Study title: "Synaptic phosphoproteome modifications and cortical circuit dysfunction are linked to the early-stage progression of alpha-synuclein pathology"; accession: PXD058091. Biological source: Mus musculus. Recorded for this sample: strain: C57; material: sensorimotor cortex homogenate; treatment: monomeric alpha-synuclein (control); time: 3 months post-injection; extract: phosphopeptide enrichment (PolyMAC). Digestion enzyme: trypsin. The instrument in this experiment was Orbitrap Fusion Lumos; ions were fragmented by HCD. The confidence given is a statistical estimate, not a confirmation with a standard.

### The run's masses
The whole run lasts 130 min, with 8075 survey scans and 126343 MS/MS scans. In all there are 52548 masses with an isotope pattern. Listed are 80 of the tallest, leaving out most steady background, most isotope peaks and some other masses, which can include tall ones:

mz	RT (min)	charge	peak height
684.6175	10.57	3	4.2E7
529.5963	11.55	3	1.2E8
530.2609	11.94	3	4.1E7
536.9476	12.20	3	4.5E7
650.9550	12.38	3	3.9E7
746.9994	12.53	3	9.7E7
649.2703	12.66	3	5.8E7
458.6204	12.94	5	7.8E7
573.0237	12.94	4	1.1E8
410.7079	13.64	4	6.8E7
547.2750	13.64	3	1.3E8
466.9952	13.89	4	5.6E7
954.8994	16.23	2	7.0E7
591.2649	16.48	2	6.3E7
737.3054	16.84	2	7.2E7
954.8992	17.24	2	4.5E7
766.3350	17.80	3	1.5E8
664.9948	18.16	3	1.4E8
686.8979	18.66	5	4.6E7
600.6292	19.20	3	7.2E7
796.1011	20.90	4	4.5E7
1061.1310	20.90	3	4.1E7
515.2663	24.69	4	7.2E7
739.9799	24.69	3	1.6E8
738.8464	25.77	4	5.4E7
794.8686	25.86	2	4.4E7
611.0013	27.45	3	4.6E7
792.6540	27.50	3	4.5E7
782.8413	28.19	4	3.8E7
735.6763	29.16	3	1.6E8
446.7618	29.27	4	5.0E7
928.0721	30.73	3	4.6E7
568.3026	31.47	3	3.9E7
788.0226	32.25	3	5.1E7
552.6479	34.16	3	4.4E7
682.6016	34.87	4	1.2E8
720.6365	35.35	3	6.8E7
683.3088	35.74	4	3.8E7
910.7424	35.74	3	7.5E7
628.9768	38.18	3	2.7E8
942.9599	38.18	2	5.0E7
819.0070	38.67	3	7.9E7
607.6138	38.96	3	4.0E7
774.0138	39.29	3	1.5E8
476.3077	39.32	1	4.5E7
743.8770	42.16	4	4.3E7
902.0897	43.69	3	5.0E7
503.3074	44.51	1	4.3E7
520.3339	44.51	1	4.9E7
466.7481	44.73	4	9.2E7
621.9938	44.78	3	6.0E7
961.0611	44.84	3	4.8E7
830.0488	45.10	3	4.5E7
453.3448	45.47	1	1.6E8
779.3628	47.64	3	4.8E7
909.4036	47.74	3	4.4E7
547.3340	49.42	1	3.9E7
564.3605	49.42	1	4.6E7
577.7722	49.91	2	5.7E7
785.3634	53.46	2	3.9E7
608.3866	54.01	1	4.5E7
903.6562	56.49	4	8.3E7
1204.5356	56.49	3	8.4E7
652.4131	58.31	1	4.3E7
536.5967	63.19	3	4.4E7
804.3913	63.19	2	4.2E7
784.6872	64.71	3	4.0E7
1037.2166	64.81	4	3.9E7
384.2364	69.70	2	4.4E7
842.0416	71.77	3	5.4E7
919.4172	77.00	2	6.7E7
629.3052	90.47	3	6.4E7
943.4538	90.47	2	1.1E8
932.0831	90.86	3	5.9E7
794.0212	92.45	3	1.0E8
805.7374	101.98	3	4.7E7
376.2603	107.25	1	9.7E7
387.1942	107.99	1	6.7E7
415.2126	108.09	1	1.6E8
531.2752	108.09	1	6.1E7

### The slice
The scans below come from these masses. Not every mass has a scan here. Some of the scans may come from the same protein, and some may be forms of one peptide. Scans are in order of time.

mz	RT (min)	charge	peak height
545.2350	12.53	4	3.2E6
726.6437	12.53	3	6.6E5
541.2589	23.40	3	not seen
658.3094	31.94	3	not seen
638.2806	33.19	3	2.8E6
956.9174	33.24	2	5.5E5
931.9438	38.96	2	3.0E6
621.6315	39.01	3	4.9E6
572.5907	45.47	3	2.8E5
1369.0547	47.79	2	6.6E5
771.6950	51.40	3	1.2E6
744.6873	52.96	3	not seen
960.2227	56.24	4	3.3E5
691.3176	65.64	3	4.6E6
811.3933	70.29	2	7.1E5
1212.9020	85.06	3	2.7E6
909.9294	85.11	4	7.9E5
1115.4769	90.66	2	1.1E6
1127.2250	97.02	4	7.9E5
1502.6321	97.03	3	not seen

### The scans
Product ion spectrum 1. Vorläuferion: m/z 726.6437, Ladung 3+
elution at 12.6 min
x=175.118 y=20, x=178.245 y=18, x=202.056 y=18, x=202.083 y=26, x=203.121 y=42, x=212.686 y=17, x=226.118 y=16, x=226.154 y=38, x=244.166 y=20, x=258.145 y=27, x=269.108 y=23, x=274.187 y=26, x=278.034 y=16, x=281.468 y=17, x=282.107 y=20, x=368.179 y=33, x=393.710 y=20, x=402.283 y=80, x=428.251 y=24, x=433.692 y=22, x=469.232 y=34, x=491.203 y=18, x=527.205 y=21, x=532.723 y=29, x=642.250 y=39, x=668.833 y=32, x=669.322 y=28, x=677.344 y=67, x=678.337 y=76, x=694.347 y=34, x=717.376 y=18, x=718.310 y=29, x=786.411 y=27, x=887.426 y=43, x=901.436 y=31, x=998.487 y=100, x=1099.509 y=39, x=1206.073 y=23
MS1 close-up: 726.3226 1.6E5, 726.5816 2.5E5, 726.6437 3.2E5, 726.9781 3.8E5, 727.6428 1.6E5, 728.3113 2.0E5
Fragment matches: {"a2": 203.12, "b3": 368.18, "y7-H3PO4²⁺": 393.71, "y3": 402.28, "y7-H2O²⁺": 433.69, "b4": 469.23, "b8²⁺": 491.20, "int HTQC(cam)": 527.21, "b9-H2O²⁺": 532.72, "y6": 717.38, "y7-H3PO4": 786.41, "y8-H3PO4": 901.44, "y9-H3PO4": 998.49}
Matches:
* VMHTQC(cam)HSTPDS(ph)AEDVRK	90%
Protein: Alpha-2-HS-glycoprotein (Ahsg, P29699)

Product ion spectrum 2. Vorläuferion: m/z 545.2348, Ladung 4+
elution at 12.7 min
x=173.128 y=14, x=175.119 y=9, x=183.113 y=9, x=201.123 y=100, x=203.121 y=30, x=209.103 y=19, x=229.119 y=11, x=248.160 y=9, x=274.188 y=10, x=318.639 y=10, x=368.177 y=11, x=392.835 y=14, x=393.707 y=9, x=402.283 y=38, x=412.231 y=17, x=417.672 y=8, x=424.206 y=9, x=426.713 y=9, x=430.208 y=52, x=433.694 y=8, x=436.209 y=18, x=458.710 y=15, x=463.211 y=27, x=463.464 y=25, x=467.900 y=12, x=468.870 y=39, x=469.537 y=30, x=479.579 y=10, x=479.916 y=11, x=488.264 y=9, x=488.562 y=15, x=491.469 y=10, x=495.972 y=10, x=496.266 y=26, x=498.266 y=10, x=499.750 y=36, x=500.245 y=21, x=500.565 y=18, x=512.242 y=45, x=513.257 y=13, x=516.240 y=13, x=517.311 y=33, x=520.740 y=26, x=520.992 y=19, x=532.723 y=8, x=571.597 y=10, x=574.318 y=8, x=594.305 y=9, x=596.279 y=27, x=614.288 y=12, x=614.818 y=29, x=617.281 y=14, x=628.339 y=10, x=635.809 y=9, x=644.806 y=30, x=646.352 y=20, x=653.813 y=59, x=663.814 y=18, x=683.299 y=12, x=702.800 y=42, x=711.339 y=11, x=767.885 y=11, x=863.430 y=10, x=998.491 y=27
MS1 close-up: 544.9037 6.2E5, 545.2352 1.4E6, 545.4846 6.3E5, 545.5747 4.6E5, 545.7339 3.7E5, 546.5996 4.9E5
Fragment matches: {"a2": 203.12, "b3": 368.18, "y7-H3PO4²⁺": 393.71, "y3": 402.28, "y7-H2O²⁺": 433.69, "y9-H3PO4²⁺": 499.75, "int EDVR": 500.25, "y4": 517.31, "parent-H3PO4⁴⁺": 520.74, "parent-H3PO4⁴⁺ iso1": 520.99, "b9-H2O²⁺": 532.72, "y5-H2O": 628.34, "y5": 646.35, "y12-NH3²⁺": 702.80, "y9-H3PO4": 998.49}
Matches:
* VMHTQC(cam)HSTPDS(ph)AEDVRK	85%
* anything else	15%
Protein: Alpha-2-HS-glycoprotein (Ahsg, P29699)

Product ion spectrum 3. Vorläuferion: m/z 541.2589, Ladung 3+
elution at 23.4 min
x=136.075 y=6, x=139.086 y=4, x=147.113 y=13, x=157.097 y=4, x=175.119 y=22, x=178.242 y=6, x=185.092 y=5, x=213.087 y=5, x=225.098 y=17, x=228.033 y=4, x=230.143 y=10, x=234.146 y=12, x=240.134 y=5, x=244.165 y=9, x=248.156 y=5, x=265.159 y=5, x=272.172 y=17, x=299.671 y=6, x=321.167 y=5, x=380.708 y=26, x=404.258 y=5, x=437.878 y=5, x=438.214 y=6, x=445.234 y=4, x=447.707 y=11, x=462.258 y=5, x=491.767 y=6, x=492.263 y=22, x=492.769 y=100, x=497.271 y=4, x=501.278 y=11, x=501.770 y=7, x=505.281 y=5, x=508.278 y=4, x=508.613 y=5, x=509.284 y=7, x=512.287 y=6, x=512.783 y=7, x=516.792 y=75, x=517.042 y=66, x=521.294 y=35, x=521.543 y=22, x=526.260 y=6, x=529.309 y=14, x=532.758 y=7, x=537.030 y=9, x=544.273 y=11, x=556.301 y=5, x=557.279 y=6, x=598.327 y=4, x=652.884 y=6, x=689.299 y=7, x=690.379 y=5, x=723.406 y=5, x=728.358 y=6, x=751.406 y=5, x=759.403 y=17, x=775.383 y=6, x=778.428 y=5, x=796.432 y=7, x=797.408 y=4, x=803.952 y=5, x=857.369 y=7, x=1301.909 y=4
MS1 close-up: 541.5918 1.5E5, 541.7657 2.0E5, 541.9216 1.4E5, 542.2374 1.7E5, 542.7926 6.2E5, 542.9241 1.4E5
Fragment matches: {"y1": 175.12, "y5²⁺": 265.16, "y6-H3PO4²⁺": 299.67, "b7²⁺": 321.17, "y8²⁺": 447.71, "y5-NH3": 512.29, "b6-H2O": 526.26, "y5": 529.31, "b6": 544.27, "y6-H3PO4": 598.33, "b8": 728.36, "y8-H3PO4": 796.43}
Matches:
* SGKSPSPSPTS(ph)PGSLR	90%
Protein: Serine/threonine-protein kinase DCLK1 (Dclk1, Q9JLM8)

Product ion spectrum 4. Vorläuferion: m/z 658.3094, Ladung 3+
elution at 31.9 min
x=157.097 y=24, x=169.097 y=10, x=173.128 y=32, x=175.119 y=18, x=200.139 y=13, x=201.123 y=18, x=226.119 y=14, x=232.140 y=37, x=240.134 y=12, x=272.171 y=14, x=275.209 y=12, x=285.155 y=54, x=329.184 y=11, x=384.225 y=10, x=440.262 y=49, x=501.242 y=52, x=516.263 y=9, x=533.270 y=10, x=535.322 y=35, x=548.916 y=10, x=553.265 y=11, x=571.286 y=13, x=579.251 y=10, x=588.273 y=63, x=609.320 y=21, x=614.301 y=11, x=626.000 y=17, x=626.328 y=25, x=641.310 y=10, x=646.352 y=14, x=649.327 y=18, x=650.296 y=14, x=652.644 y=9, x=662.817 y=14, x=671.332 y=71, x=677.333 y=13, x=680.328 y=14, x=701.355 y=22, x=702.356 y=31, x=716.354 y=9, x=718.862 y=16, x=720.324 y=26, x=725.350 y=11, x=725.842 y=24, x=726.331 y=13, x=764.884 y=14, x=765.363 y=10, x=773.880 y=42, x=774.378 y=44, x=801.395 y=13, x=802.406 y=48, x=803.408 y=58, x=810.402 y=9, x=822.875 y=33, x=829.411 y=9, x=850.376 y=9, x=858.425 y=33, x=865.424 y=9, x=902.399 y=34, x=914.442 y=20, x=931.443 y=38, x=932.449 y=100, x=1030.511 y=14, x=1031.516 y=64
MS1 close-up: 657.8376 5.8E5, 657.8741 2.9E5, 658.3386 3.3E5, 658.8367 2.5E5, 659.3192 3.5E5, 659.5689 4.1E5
Fragment matches: {"a2": 173.13, "y1": 175.12, "b2": 201.12, "y2": 272.17, "b3": 329.18, "y5": 533.27, "y15³⁺": 548.92, "y6": 646.35, "parent-NH3³⁺": 652.64, "y14-H3PO4²⁺": 725.35, "y15-H3PO4²⁺": 773.88, "y15-H3PO4²⁺ iso1": 774.38, "y15²⁺": 822.88, "y8": 858.43}
Matches:
* SLQPPPGRS(ph)DPDLSSSPR	90%
Protein: Serine/threonine-protein kinase BRSK1 (Brsk1, Q5RJI5)
Likely co-fragmented peptide: GVQVETISPGDGR, 2+, precursor 657.84. Ions: b2 157.10, y2 232.14, b3 285.16, b4 384.23, y5 501.24, y6 588.27, y7 701.36, y8 802.41, y9 931.44, y10 1030.51

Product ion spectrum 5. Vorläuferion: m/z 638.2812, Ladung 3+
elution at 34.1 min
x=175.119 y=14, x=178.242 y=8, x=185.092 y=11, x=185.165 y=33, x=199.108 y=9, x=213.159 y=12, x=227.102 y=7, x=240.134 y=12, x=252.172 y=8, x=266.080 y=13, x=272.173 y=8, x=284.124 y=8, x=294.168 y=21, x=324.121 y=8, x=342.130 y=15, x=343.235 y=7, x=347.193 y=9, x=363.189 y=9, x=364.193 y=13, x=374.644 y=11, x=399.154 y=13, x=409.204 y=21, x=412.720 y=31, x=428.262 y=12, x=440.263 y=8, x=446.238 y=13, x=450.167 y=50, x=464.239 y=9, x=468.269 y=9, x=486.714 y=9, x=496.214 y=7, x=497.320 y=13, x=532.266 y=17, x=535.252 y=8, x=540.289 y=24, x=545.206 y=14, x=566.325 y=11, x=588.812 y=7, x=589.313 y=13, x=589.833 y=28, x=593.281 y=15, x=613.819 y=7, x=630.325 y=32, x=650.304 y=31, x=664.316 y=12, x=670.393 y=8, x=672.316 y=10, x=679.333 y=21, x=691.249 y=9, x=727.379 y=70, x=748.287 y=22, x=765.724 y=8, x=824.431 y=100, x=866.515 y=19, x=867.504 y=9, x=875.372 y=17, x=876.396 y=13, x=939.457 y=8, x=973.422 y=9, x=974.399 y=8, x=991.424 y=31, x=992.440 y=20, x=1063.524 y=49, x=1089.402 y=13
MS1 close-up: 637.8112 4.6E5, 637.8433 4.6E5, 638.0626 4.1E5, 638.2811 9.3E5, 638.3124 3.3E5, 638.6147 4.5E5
Fragment matches: {"int PE-CO": 199.11, "int PE": 227.10, "int EGP": 284.12, "b2": 294.17, "int PED-H2O": 324.12, "int PED": 342.13, "y3": 347.19, "b3-H3PO4": 363.19, "y6²⁺": 364.19, "b6²⁺": 374.64, "int GPED": 399.15, "y7²⁺": 412.72, "b4-H3PO4": 464.24, "b9-H3PO4²⁺": 496.21, "b9²⁺": 545.21, "b5-H3PO4": 593.28, "y5": 630.33, "b6-H3PO4": 650.30, "y6": 727.38, "y7": 824.43, "b8-H3PO4": 876.40, "y8": 939.46, "b9-H3PO4": 991.42, "b9": 1089.40}
Matches:
* RHS(ph)TEGPEDPPPWAEK	85%
* RHST(ph)EGPEDPPPWAEK	15%
Localization is not certain.
Protein: Ankyrin repeat domain 34A (Ankrd34a, B2RW11)

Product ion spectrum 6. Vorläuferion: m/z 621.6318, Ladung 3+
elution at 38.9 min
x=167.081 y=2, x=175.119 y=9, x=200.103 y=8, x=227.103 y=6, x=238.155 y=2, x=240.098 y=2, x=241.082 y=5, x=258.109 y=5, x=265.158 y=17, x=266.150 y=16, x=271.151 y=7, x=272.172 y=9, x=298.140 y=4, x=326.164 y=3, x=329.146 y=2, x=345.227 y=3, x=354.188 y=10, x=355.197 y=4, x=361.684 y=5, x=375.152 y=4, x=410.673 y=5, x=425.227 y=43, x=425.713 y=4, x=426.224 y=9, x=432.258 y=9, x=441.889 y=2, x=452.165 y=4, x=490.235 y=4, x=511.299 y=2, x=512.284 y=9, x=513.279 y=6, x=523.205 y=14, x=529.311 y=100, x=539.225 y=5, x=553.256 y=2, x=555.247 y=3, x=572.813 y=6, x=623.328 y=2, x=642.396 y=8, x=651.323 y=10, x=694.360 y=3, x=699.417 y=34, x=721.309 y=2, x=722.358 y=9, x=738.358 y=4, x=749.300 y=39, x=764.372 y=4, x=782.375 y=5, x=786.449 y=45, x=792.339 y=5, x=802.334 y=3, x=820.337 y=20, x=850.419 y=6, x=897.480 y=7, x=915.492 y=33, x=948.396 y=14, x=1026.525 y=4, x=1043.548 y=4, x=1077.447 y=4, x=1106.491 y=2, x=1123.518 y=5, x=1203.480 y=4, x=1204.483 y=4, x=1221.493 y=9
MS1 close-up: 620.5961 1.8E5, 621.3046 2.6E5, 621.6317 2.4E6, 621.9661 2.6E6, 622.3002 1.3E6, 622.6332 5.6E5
Fragment matches: {"y1": 175.12, "int AQ": 200.10, "int PE": 227.10, "int QE-H2O": 240.10, "int QE": 258.11, "y5²⁺": 265.16, "b2": 271.15, "int APE": 298.14, "b6-H3PO4²⁺": 326.16, "int EAQ": 329.15, "y3": 345.23, "b3-H3PO4": 354.19, "int SGLP": 355.20, "b7-H3PO4²⁺": 361.68, "b6²⁺": 375.15, "b7²⁺": 410.67, "b4-H3PO4": 425.23, "b8-H3PO4²⁺": 425.71, "y4": 432.26, "b3": 452.17, "b9-H3PO4²⁺": 490.24, "y5-H2O": 511.30, "y5-NH3": 512.28, "y10-H2O²⁺": 513.28, "b4": 523.21, "y5": 529.31, "b9²⁺": 539.23, "y6": 642.40, "b6-H3PO4": 651.32, "y7": 699.42, "a6": 721.31, "b7-H3PO4": 722.36, "b6": 749.30, "y8": 786.45, "a7": 792.34, "b7-H2O": 802.33, "b7": 820.34, "b8-H3PO4": 850.42, "y9-H2O": 897.48, "y9": 915.49, "b8": 948.40, "y10-NH3": 1026.53, "y10": 1043.55, "b9": 1077.45, "b11-H3PO4": 1123.52, "b11-H2O": 1203.48, "b11-H2O iso1": 1204.48, "b11": 1221.49}
Matches:
* RNT(ph)APEAQESGLPSGLR	99%
Protein: Ankyrin repeat domain 34A (Ankrd34a, B2RW11)

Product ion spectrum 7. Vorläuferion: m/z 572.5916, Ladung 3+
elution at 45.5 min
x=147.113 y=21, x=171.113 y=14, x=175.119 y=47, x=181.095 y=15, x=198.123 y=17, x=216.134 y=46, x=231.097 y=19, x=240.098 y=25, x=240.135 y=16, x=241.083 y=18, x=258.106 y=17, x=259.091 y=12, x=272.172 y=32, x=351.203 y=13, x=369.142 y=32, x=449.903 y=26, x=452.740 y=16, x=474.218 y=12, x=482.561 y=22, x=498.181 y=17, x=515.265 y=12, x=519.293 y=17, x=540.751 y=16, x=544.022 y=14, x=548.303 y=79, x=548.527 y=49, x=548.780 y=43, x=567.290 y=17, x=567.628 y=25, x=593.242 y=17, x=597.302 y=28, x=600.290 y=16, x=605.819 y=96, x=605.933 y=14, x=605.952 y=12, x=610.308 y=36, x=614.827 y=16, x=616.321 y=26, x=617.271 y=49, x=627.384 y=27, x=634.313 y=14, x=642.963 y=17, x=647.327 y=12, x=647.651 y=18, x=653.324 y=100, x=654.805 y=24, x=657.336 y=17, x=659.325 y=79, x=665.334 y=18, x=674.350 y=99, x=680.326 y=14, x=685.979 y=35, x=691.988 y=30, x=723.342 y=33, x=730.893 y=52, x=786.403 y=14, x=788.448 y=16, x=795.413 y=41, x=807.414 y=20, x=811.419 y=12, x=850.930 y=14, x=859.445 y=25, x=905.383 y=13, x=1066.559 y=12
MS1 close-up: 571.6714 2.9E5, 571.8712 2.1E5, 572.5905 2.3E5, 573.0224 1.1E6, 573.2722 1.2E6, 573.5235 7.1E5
Fragment matches: {"y1": 175.12, "y2": 272.17, "b4-H3PO4": 351.20, "y10-H3PO4²⁺": 452.74, "b6-H3PO4": 519.29, "y5": 593.24, "b6": 617.27, "y9-H3PO4": 807.41, "y9": 905.38}
Matches:
* APS(ph)LPAPPPSGAPGS(ph)PR	85%
* anything else	15%
Protein: Ankyrin repeat domain 34A (Ankrd34a, B2RW11)

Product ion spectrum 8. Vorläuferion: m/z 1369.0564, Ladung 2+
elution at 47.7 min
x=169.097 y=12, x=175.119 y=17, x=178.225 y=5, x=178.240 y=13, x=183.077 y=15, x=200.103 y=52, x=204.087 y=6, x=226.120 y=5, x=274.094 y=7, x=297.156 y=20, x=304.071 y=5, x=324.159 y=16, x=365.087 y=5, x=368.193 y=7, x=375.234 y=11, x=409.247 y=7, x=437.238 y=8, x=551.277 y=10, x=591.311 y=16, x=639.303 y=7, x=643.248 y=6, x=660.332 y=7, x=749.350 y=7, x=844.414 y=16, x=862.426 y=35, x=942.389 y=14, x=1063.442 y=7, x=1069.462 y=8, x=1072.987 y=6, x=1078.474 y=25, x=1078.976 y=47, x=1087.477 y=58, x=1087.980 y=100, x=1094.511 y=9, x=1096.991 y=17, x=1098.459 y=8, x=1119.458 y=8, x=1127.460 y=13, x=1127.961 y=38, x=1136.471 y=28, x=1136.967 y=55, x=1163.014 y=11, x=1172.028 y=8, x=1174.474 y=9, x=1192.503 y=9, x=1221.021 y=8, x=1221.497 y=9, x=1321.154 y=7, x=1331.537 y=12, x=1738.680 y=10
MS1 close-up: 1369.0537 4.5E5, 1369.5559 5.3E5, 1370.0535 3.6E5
Fragment matches: {"y1": 175.12, "b2-NH3": 183.08, "b2": 200.10, "b3": 297.16, "b4": 368.19, "y3": 375.23, "int PPEL": 437.24, "y5": 591.31, "y6-H3PO4": 660.33, "y8-H3PO4": 844.41, "y8": 942.39, "y10-H3PO4": 1094.51, "y20-H3PO4²⁺": 1136.47, "y20-H3PO4²⁺ iso1": 1136.97, "y10-H2O": 1174.47}
Matches:
* AQPAPPELNSES(ph)EDYSPSS(ph)SETVR	30%
* AQPAPPELNSESEDYS(ph)PSS(ph)SETVR	20%
* AQPAPPELNS(ph)ESEDYSPSS(ph)SETVR	15%
* AQPAPPELNSES(ph)EDYS(ph)PSSSETVR	5%
* anything else	30%
Localization is not certain.
Protein: Serine/threonine-protein kinase DCLK1 (Dclk1, Q9JLM8), if the peptide is right

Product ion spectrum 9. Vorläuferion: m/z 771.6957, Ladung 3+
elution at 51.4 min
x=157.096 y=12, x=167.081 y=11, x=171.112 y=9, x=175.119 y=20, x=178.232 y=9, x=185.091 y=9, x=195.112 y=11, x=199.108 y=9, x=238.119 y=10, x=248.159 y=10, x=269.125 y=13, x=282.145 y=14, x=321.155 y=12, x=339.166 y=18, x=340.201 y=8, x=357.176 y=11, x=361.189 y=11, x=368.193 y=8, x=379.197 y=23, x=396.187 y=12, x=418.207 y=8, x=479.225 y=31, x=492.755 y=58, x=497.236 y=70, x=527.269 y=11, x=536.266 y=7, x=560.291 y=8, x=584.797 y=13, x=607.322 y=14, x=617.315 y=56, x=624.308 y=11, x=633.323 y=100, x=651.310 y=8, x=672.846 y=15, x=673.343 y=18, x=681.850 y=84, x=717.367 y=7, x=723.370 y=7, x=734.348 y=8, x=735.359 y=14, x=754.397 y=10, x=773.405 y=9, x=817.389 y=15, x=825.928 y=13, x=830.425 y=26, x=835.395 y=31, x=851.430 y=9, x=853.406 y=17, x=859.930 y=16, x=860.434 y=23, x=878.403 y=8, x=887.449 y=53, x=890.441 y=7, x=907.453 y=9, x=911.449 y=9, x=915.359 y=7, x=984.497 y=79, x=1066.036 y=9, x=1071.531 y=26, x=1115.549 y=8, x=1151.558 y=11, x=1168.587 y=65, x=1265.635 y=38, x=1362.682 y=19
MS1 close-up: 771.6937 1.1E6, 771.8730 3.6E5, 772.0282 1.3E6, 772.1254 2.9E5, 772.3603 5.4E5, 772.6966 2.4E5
Fragment matches: {"int GV": 157.10, "int SP-H2O": 167.08, "int PT-CO": 171.11, "y1": 175.12, "int SP": 185.09, "int PP": 195.11, "int PT": 199.11, "b3-H2O": 238.12, "int PGGG": 269.13, "int PPS": 282.15, "b4-H2O": 339.17, "b4": 357.18, "int PGGGV": 368.19, "int PPPS": 379.20, "b5-H2O": 396.19, "y11²⁺": 492.76, "b6-H3PO4": 497.24, "y12-H2O²⁺": 527.27, "y12²⁺": 536.27, "y5": 560.29, "y13²⁺": 584.80, "y6": 617.32, "y14²⁺": 633.32, "b8-H3PO4": 651.31, "y15-H2O²⁺": 672.85, "y15-NH3²⁺": 673.34, "y15²⁺": 681.85, "y16-H2O²⁺": 723.37, "y8": 773.41, "y9": 830.43, "y19-NH3²⁺": 851.43, "b10-H3PO4": 853.41, "y19²⁺": 859.93, "y19²⁺ iso1": 860.43, "y10": 887.45, "y11": 984.50, "y12": 1071.53, "y13-NH3": 1151.56, "y13": 1168.59, "y14": 1265.64, "y15": 1362.68}
Matches:
* ASPTGT(ph)PGTTPPPSPGGGVGGAAWR	65%
* AS(ph)PTGTPGTTPPPSPGGGVGGAAWR	25%
Localization is not certain.
Protein: Serine/threonine-protein kinase BRSK1 (Brsk1, Q5RJI5)

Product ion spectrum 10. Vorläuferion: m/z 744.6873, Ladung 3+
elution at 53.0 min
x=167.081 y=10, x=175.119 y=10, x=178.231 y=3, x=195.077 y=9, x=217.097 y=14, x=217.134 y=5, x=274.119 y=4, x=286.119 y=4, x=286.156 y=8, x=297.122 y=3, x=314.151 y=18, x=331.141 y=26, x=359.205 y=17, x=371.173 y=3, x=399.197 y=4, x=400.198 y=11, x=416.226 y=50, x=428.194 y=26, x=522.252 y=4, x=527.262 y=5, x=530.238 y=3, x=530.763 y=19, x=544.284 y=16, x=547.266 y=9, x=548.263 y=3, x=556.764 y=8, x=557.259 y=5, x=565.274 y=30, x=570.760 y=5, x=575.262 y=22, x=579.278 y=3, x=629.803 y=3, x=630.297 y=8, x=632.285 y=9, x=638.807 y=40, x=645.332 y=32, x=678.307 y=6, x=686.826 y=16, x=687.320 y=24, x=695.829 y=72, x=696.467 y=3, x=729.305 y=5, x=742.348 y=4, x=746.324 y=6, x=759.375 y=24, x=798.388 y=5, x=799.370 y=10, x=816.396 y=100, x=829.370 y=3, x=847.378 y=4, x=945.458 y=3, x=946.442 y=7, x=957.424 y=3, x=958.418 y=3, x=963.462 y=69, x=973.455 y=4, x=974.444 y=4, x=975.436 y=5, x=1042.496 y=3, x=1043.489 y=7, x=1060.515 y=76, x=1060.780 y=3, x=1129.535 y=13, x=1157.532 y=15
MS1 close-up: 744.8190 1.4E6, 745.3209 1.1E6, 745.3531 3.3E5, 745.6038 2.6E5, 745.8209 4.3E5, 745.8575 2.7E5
Fragment matches: {"y1": 175.12, "y10-NH3²⁺": 522.25, "y10²⁺": 530.76, "y11-H3PO4²⁺": 565.27, "y13²⁺": 742.35, "b15²⁺": 829.37, "y9-H2O": 945.46, "y9-NH3": 946.44, "y9": 963.46, "y10-H2O": 1042.50, "y10-NH3": 1043.49, "y10": 1060.52, "y11-H3PO4": 1129.54}
Matches:
* NSAQLFSKQS(ph)PC(cam)ASAKPSSR as its M+1 isotope	30%
* anything else	70%
Protein: A kinase anchor protein 11 (Akap11, E9Q777), if the peptide is right

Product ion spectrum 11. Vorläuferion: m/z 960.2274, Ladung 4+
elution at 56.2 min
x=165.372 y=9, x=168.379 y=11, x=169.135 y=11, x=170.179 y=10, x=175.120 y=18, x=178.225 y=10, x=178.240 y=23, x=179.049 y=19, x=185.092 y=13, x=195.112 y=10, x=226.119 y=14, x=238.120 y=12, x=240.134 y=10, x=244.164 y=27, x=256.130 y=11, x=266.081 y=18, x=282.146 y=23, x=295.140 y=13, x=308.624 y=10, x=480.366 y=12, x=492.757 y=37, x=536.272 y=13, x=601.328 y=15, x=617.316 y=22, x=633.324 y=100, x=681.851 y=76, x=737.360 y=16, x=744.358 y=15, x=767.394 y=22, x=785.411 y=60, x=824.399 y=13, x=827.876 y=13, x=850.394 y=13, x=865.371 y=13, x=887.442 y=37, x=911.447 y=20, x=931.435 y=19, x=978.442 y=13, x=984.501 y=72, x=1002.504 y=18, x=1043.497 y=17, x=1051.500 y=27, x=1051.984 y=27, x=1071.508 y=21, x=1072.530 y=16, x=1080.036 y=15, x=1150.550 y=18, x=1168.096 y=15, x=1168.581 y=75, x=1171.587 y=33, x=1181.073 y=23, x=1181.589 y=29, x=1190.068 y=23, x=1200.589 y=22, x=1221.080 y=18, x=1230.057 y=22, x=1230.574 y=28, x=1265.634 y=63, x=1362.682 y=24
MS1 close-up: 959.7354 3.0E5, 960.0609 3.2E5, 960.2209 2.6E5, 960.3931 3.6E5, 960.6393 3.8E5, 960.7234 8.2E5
Fragment matches: {"y1": 175.12, "int SP": 185.09, "int PP": 195.11, "int GTP-H2O": 238.12, "int GTP": 256.13, "int PPS": 282.15, "y11²⁺": 492.76, "y12²⁺": 536.27, "y6": 617.32, "y14²⁺": 633.32, "y15²⁺": 681.85, "b8": 737.36, "b9": 824.40, "y10": 887.44, "y11": 984.50, "b21-H2O²⁺": 1051.50, "b21-NH3²⁺": 1051.98, "y24-H3PO4²⁺": 1072.53, "y13": 1168.58, "b12": 1171.59, "y14": 1265.63, "y15": 1362.68}
Matches:
* SSGGTPLHSPLHTPRAS(ph)PTGTPGTTPPPSPGGGVGGAAWR	45%
* SSGGTPLHSPLHT(ph)PRASPTGTPGTTPPPSPGGGVGGAAWR	15%
* SSGGTPLHSPLHTPRASPTGT(ph)PGTTPPPSPGGGVGGAAWR	15%
* anything else	25%
Localization is not certain.
Protein: Serine/threonine-protein kinase BRSK1 (Brsk1, Q5RJI5), if the peptide is right

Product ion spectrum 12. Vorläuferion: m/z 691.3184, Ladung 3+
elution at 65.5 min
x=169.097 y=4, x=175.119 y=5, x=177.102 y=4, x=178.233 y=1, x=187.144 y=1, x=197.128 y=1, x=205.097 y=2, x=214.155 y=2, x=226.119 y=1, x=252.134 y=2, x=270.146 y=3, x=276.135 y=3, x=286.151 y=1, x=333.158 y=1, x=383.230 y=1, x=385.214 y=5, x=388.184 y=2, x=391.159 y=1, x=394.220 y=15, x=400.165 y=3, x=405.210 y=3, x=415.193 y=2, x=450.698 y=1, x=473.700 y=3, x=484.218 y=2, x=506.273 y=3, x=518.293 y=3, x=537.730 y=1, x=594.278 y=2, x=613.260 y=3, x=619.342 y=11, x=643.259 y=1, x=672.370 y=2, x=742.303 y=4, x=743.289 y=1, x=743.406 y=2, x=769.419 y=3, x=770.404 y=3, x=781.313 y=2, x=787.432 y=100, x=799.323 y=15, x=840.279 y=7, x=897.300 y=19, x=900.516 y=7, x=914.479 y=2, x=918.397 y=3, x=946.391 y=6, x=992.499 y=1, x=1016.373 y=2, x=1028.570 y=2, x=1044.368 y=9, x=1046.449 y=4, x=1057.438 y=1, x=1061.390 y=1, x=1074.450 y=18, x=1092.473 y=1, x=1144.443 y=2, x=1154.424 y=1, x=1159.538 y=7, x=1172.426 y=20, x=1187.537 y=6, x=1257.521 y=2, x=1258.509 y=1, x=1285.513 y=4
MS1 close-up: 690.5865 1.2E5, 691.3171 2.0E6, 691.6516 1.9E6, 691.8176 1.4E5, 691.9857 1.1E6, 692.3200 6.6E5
Fragment matches: {"int PA": 169.10, "y1": 175.12, "int GF-CO": 177.10, "int GF": 205.10, "int PAT-H2O": 252.13, "int PAT": 270.15, "int FQ": 276.14, "b2": 286.15, "int GFQ": 333.16, "int IPAT": 383.23, "y7-H2O²⁺": 385.21, "y3-NH3": 388.18, "y7²⁺": 394.22, "b7-H3PO4²⁺": 400.17, "y3": 405.21, "b3": 415.19, "b8-H3PO4²⁺": 473.70, "b4-H3PO4": 484.22, "y9-NH3²⁺": 506.27, "y4": 518.29, "b9-H3PO4²⁺": 537.73, "b5-H3PO4": 613.26, "y5": 619.34, "b10²⁺": 643.26, "y6-H2O": 672.37, "b6-H3PO4": 742.30, "y7-H2O": 769.42, "y7-NH3": 770.40, "y7": 787.43, "b7-H3PO4": 799.32, "b6": 840.28, "b7": 897.30, "y8": 900.52, "b8-H3PO4": 946.39, "a8": 1016.37, "y9": 1028.57, "b8": 1044.37, "b9-H3PO4": 1074.45, "b9-H2O": 1154.42, "b9": 1172.43, "b10-H3PO4": 1187.54, "a10": 1257.52, "b10": 1285.51}
Matches:
* REES(ph)EEGFQIPATITER	99%
Protein: Serine/threonine-protein kinase DCLK1 (Dclk1, Q9JLM8)

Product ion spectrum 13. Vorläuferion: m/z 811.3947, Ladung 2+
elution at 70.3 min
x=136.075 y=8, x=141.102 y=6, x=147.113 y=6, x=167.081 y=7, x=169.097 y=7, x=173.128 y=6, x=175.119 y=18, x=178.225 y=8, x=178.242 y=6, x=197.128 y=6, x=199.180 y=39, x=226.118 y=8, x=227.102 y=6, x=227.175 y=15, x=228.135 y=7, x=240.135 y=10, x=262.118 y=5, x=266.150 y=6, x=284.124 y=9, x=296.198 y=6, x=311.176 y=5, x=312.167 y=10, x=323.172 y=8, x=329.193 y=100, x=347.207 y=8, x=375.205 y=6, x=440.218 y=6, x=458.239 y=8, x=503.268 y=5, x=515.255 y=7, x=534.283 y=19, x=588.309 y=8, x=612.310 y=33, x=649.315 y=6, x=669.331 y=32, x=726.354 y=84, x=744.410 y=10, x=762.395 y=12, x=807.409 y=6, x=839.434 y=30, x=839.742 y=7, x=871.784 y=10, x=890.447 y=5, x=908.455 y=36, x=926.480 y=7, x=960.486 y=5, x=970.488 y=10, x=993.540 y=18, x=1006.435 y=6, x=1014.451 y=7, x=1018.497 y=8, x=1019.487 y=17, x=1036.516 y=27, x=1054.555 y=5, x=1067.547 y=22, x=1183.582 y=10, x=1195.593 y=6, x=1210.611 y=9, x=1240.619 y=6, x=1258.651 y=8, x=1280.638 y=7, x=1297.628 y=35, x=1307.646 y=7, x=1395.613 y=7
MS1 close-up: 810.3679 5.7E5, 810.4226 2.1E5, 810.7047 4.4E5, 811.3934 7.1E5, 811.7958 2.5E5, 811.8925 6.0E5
Fragment matches: {"y1": 175.12, "a2": 199.18, "int EP": 227.10, "b2": 227.18, "int LGG": 228.14, "int GGF": 262.12, "int PGE": 284.12, "y3-NH3": 312.17, "y3": 329.19, "int LGGF": 375.21, "y4": 458.24, "y5": 515.26, "y6": 612.31, "y14-H3PO4²⁺": 649.32, "y7": 669.33, "y8": 726.35, "parent-H3PO4²⁺": 762.40, "y9": 839.43, "y10-H3PO4": 908.46, "y10": 1006.44, "y11-H3PO4": 1036.52, "y12-H3PO4": 1183.58, "y14-H3PO4": 1297.63, "y14": 1395.61}
Matches:
* LLGGFQS(ph)LGGPGEPGR	99%
Protein: Ankyrin repeat domain 34A (Ankrd34a, B2RW11)

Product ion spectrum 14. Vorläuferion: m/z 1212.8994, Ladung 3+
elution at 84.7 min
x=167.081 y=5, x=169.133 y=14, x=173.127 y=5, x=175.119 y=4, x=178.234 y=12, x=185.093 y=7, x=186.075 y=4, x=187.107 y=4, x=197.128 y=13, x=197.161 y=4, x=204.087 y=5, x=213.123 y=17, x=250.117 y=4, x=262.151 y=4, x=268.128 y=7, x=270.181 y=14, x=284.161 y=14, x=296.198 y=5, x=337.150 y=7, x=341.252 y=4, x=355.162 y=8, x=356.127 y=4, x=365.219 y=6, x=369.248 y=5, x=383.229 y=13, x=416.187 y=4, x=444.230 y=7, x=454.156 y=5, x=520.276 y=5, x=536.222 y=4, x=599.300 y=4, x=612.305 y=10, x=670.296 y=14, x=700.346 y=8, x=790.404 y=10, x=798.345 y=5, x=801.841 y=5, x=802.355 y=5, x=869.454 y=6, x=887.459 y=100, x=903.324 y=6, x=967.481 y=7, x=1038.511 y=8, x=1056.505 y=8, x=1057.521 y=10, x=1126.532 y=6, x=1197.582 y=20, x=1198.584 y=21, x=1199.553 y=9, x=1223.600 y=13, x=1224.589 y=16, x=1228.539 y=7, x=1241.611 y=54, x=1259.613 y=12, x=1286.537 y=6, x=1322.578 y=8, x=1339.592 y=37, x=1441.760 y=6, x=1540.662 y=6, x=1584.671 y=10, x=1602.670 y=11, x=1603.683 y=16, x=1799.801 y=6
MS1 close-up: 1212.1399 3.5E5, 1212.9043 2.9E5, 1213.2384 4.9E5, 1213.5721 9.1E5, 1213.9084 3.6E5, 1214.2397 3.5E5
Fragment matches: {"int SP-H2O": 167.08, "int PV-CO": 169.13, "y1": 175.12, "int SP": 185.09, "int VS": 187.11, "int PV": 197.13, "y2": 262.15, "b3": 270.18, "int SPV": 284.16, "int PVV": 296.20, "a4": 341.25, "b4": 369.25, "int SPVV": 383.23, "y9²⁺": 444.23, "y13²⁺": 670.30, "b7": 700.35, "y8": 790.40, "y9-H2O": 869.45, "y9": 887.46, "b10-H2O": 967.48, "b11-H2O": 1038.51, "b11": 1056.51, "y11-H2O": 1057.52, "y13-H3PO4": 1241.61, "y13-NH3": 1322.58, "y13": 1339.59, "b17-H2O": 1584.67, "b17": 1602.67, "b17 iso1": 1603.68}
Matches:
* VGLVEDSPSTAGDGDDSPVVSLTVPS(ph)TSPPSSSGLSR	85%
* anything else	15%
Protein: Phosphofurin acidic cluster sorting protein 1 (Pacs1, Q8K212)

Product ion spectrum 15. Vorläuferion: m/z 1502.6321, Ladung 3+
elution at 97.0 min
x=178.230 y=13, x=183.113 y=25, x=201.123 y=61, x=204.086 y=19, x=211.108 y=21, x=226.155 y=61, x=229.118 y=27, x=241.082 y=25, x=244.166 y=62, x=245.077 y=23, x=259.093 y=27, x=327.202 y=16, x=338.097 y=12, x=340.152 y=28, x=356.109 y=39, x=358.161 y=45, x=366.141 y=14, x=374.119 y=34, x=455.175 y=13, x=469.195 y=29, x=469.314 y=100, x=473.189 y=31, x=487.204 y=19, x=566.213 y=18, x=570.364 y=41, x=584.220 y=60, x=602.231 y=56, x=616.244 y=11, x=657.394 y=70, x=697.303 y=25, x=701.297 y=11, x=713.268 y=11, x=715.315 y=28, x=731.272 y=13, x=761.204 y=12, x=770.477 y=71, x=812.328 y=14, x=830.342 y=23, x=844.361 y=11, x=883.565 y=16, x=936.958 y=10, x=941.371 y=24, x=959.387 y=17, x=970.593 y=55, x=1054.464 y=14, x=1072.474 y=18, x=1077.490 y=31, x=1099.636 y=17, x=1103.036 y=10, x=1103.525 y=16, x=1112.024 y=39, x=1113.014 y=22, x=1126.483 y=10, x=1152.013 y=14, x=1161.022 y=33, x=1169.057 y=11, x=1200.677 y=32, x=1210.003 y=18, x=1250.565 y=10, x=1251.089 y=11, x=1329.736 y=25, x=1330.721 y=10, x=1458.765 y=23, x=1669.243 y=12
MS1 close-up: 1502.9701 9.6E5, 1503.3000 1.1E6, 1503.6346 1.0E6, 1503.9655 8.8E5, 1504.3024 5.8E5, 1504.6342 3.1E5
Fragment matches: {"a2": 201.12, "b2-H2O": 211.11, "y2-H2O": 226.16, "b2": 229.12, "int EE-H2O": 241.08, "y2": 244.17, "int ED": 245.08, "int EE": 259.09, "int TPK": 327.20, "b3-H2O": 340.15, "int EED-H2O": 356.11, "b3": 358.16, "int EED": 374.12, "b4-H2O": 469.20, "y4": 469.31, "int VEED": 473.19, "b4": 487.20, "y5": 570.36, "b5-H2O": 584.22, "b5": 602.23, "y6": 657.39, "b6-H2O": 697.30, "b6": 715.32, "y7": 770.48, "b7-H2O": 812.33, "b7": 830.34, "y8": 883.57, "b8-H2O": 941.37, "b8": 959.39, "y9": 970.59, "b9-H2O": 1054.46, "b9": 1072.47, "y10": 1099.64, "y21-H3PO4²⁺": 1161.02, "y11": 1200.68, "y21²⁺": 1210.00, "y12": 1329.74, "y13": 1458.77}
Matches:
* EVEEDLDELYDSLEMYNPS(ph)DS(ph)GPEMEETESILSTPKPK	95%
Protein: Phosphofurin acidic cluster sorting protein 1 (Pacs1, Q8K212)

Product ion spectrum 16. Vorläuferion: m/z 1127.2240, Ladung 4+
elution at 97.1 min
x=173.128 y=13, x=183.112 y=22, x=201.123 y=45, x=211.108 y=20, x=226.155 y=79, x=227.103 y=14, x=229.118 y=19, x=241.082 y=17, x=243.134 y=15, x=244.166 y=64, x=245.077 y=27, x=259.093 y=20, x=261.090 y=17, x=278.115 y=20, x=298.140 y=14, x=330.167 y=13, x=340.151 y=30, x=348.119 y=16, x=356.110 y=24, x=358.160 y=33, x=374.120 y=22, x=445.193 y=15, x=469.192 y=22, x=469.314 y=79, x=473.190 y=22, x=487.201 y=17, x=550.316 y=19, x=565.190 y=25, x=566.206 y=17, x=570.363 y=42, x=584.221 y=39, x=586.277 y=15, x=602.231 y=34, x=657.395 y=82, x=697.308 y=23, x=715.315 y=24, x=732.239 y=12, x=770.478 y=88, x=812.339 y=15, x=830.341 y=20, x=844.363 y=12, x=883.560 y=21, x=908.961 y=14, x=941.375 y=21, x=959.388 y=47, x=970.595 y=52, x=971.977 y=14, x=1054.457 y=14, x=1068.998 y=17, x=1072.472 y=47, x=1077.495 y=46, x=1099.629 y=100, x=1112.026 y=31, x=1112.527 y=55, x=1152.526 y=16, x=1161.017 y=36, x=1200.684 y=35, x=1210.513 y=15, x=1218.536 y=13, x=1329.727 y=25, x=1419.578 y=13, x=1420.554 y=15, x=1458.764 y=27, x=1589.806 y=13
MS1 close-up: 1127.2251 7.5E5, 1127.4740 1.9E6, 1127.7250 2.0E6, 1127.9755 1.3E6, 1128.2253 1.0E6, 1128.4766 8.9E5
The same neutral mass as scan 15, in a different charge state and at about the same time. Recurring here: scan 15's y6, y7, y8, y9, y10, y11, y12 and y13.
Fragment matches: {"a2": 201.12, "b2-H2O": 211.11, "y2-H2O": 226.16, "int PE": 227.10, "b2": 229.12, "int EE-H2O": 241.08, "int EL": 243.13, "y2": 244.17, "int ED": 245.08, "int EE": 259.09, "int EM": 261.09, "int YN": 278.12, "a3": 330.17, "b3-H2O": 340.15, "int EED-H2O": 356.11, "b3": 358.16, "int EED": 374.12, "int DSLE": 445.19, "b4-H2O": 469.19, "y4": 469.31, "int VEED": 473.19, "b4": 487.20, "y10²⁺": 550.32, "y5": 570.36, "b5-H2O": 584.22, "b5": 602.23, "y6": 657.40, "b6-H2O": 697.31, "b6": 715.32, "y7": 770.48, "b7-H2O": 812.34, "b7": 830.34, "y8": 883.56, "b8-H2O": 941.38, "b8": 959.39, "y9": 970.60, "b9-H2O": 1054.46, "b9": 1072.47, "y10": 1099.63, "y21-H3PO4²⁺": 1161.02, "y11": 1200.68, "y12": 1329.73, "b12-H2O": 1419.58, "y13": 1458.76, "y14": 1589.81}
Matches:
* EVEEDLDELYDSLEMYNPS(ph)DS(ph)GPEMEETESILSTPKPK	90%
Protein: Phosphofurin acidic cluster sorting protein 1 (Pacs1, Q8K212)

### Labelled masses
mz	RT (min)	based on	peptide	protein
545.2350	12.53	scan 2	VMHTQC(cam)HSTPDS(ph)AEDVRK	Ahsg
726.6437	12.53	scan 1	VMHTQC(cam)HSTPDS(ph)AEDVRK	Ahsg
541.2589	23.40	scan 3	SGKSPSPSPTS(ph)PGSLR	Dclk1
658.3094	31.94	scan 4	SLQPPPGRS(ph)DPDLSSSPR	Brsk1
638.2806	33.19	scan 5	RHS(ph)TEGPEDPPPWAEK (site uncertain)	Ankrd34a
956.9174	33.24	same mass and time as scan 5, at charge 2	RHS(ph)TEGPEDPPPWAEK (site uncertain)	Ankrd34a
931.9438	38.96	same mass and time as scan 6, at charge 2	RNT(ph)APEAQESGLPSGLR	Ankrd34a
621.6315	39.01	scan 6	RNT(ph)APEAQESGLPSGLR	Ankrd34a
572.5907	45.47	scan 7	APS(ph)LPAPPPSGAPGS(ph)PR	Ankrd34a
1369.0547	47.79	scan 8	AQPAPPELNSES(ph)EDYSPSS(ph)SETVR (only a guess)	Dclk1, if the peptide is right
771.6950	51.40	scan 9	ASPTGT(ph)PGTTPPPSPGGGVGGAAWR (site uncertain)	Brsk1
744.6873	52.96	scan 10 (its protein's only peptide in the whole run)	NSAQLFSKQS(ph)PC(cam)ASAKPSSR as its M+1 isotope (only a guess)	Akap11, if the peptide is right (rests on one peptide)
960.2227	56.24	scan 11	SSGGTPLHSPLHTPRAS(ph)PTGTPGTTPPPSPGGGVGGAAWR (only a guess)	Brsk1, if the peptide is right
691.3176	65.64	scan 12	REES(ph)EEGFQIPATITER	Dclk1
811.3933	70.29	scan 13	LLGGFQS(ph)LGGPGEPGR	Ankrd34a
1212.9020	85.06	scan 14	VGLVEDSPSTAGDGDDSPVVSLTVPS(ph)TSPPSSSGLSR	Pacs1
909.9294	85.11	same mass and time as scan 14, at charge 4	VGLVEDSPSTAGDGDDSPVVSLTVPS(ph)TSPPSSSGLSR	Pacs1
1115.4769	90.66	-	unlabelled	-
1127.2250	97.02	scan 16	EVEEDLDELYDSLEMYNPS(ph)DS(ph)GPEMEETESILSTPKPK	Pacs1
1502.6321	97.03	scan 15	EVEEDLDELYDSLEMYNPS(ph)DS(ph)GPEMEETESILSTPKPK	Pacs1

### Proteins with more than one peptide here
- Scans 3 and 12: 2 peptides of Serine/threonine-protein kinase DCLK1 (Dclk1, Q9JLM8). These scans cover residues 327-342 and 389-405 of its 756 residues. Scan 8 may belong here too.
- Scans 4 and 9: 2 peptides of Serine/threonine-protein kinase BRSK1 (Brsk1, Q5RJI5). These scans cover residues 526-550 and 743-760 of its 778 residues. Scan 11 may belong here too.
- Scans 5, 6, 7 and 13: 4 peptides of Ankyrin repeat domain 34A (Ankrd34a, B2RW11). These scans cover residues 288-303, 313-329, 446-462 and 480-495 of its 495 residues.
- Scans 14, 15 and 16: 2 peptides of Phosphofurin acidic cluster sorting protein 1 (Pacs1, Q8K212). These scans cover residues 359-396 and 752-788 of its 961 residues.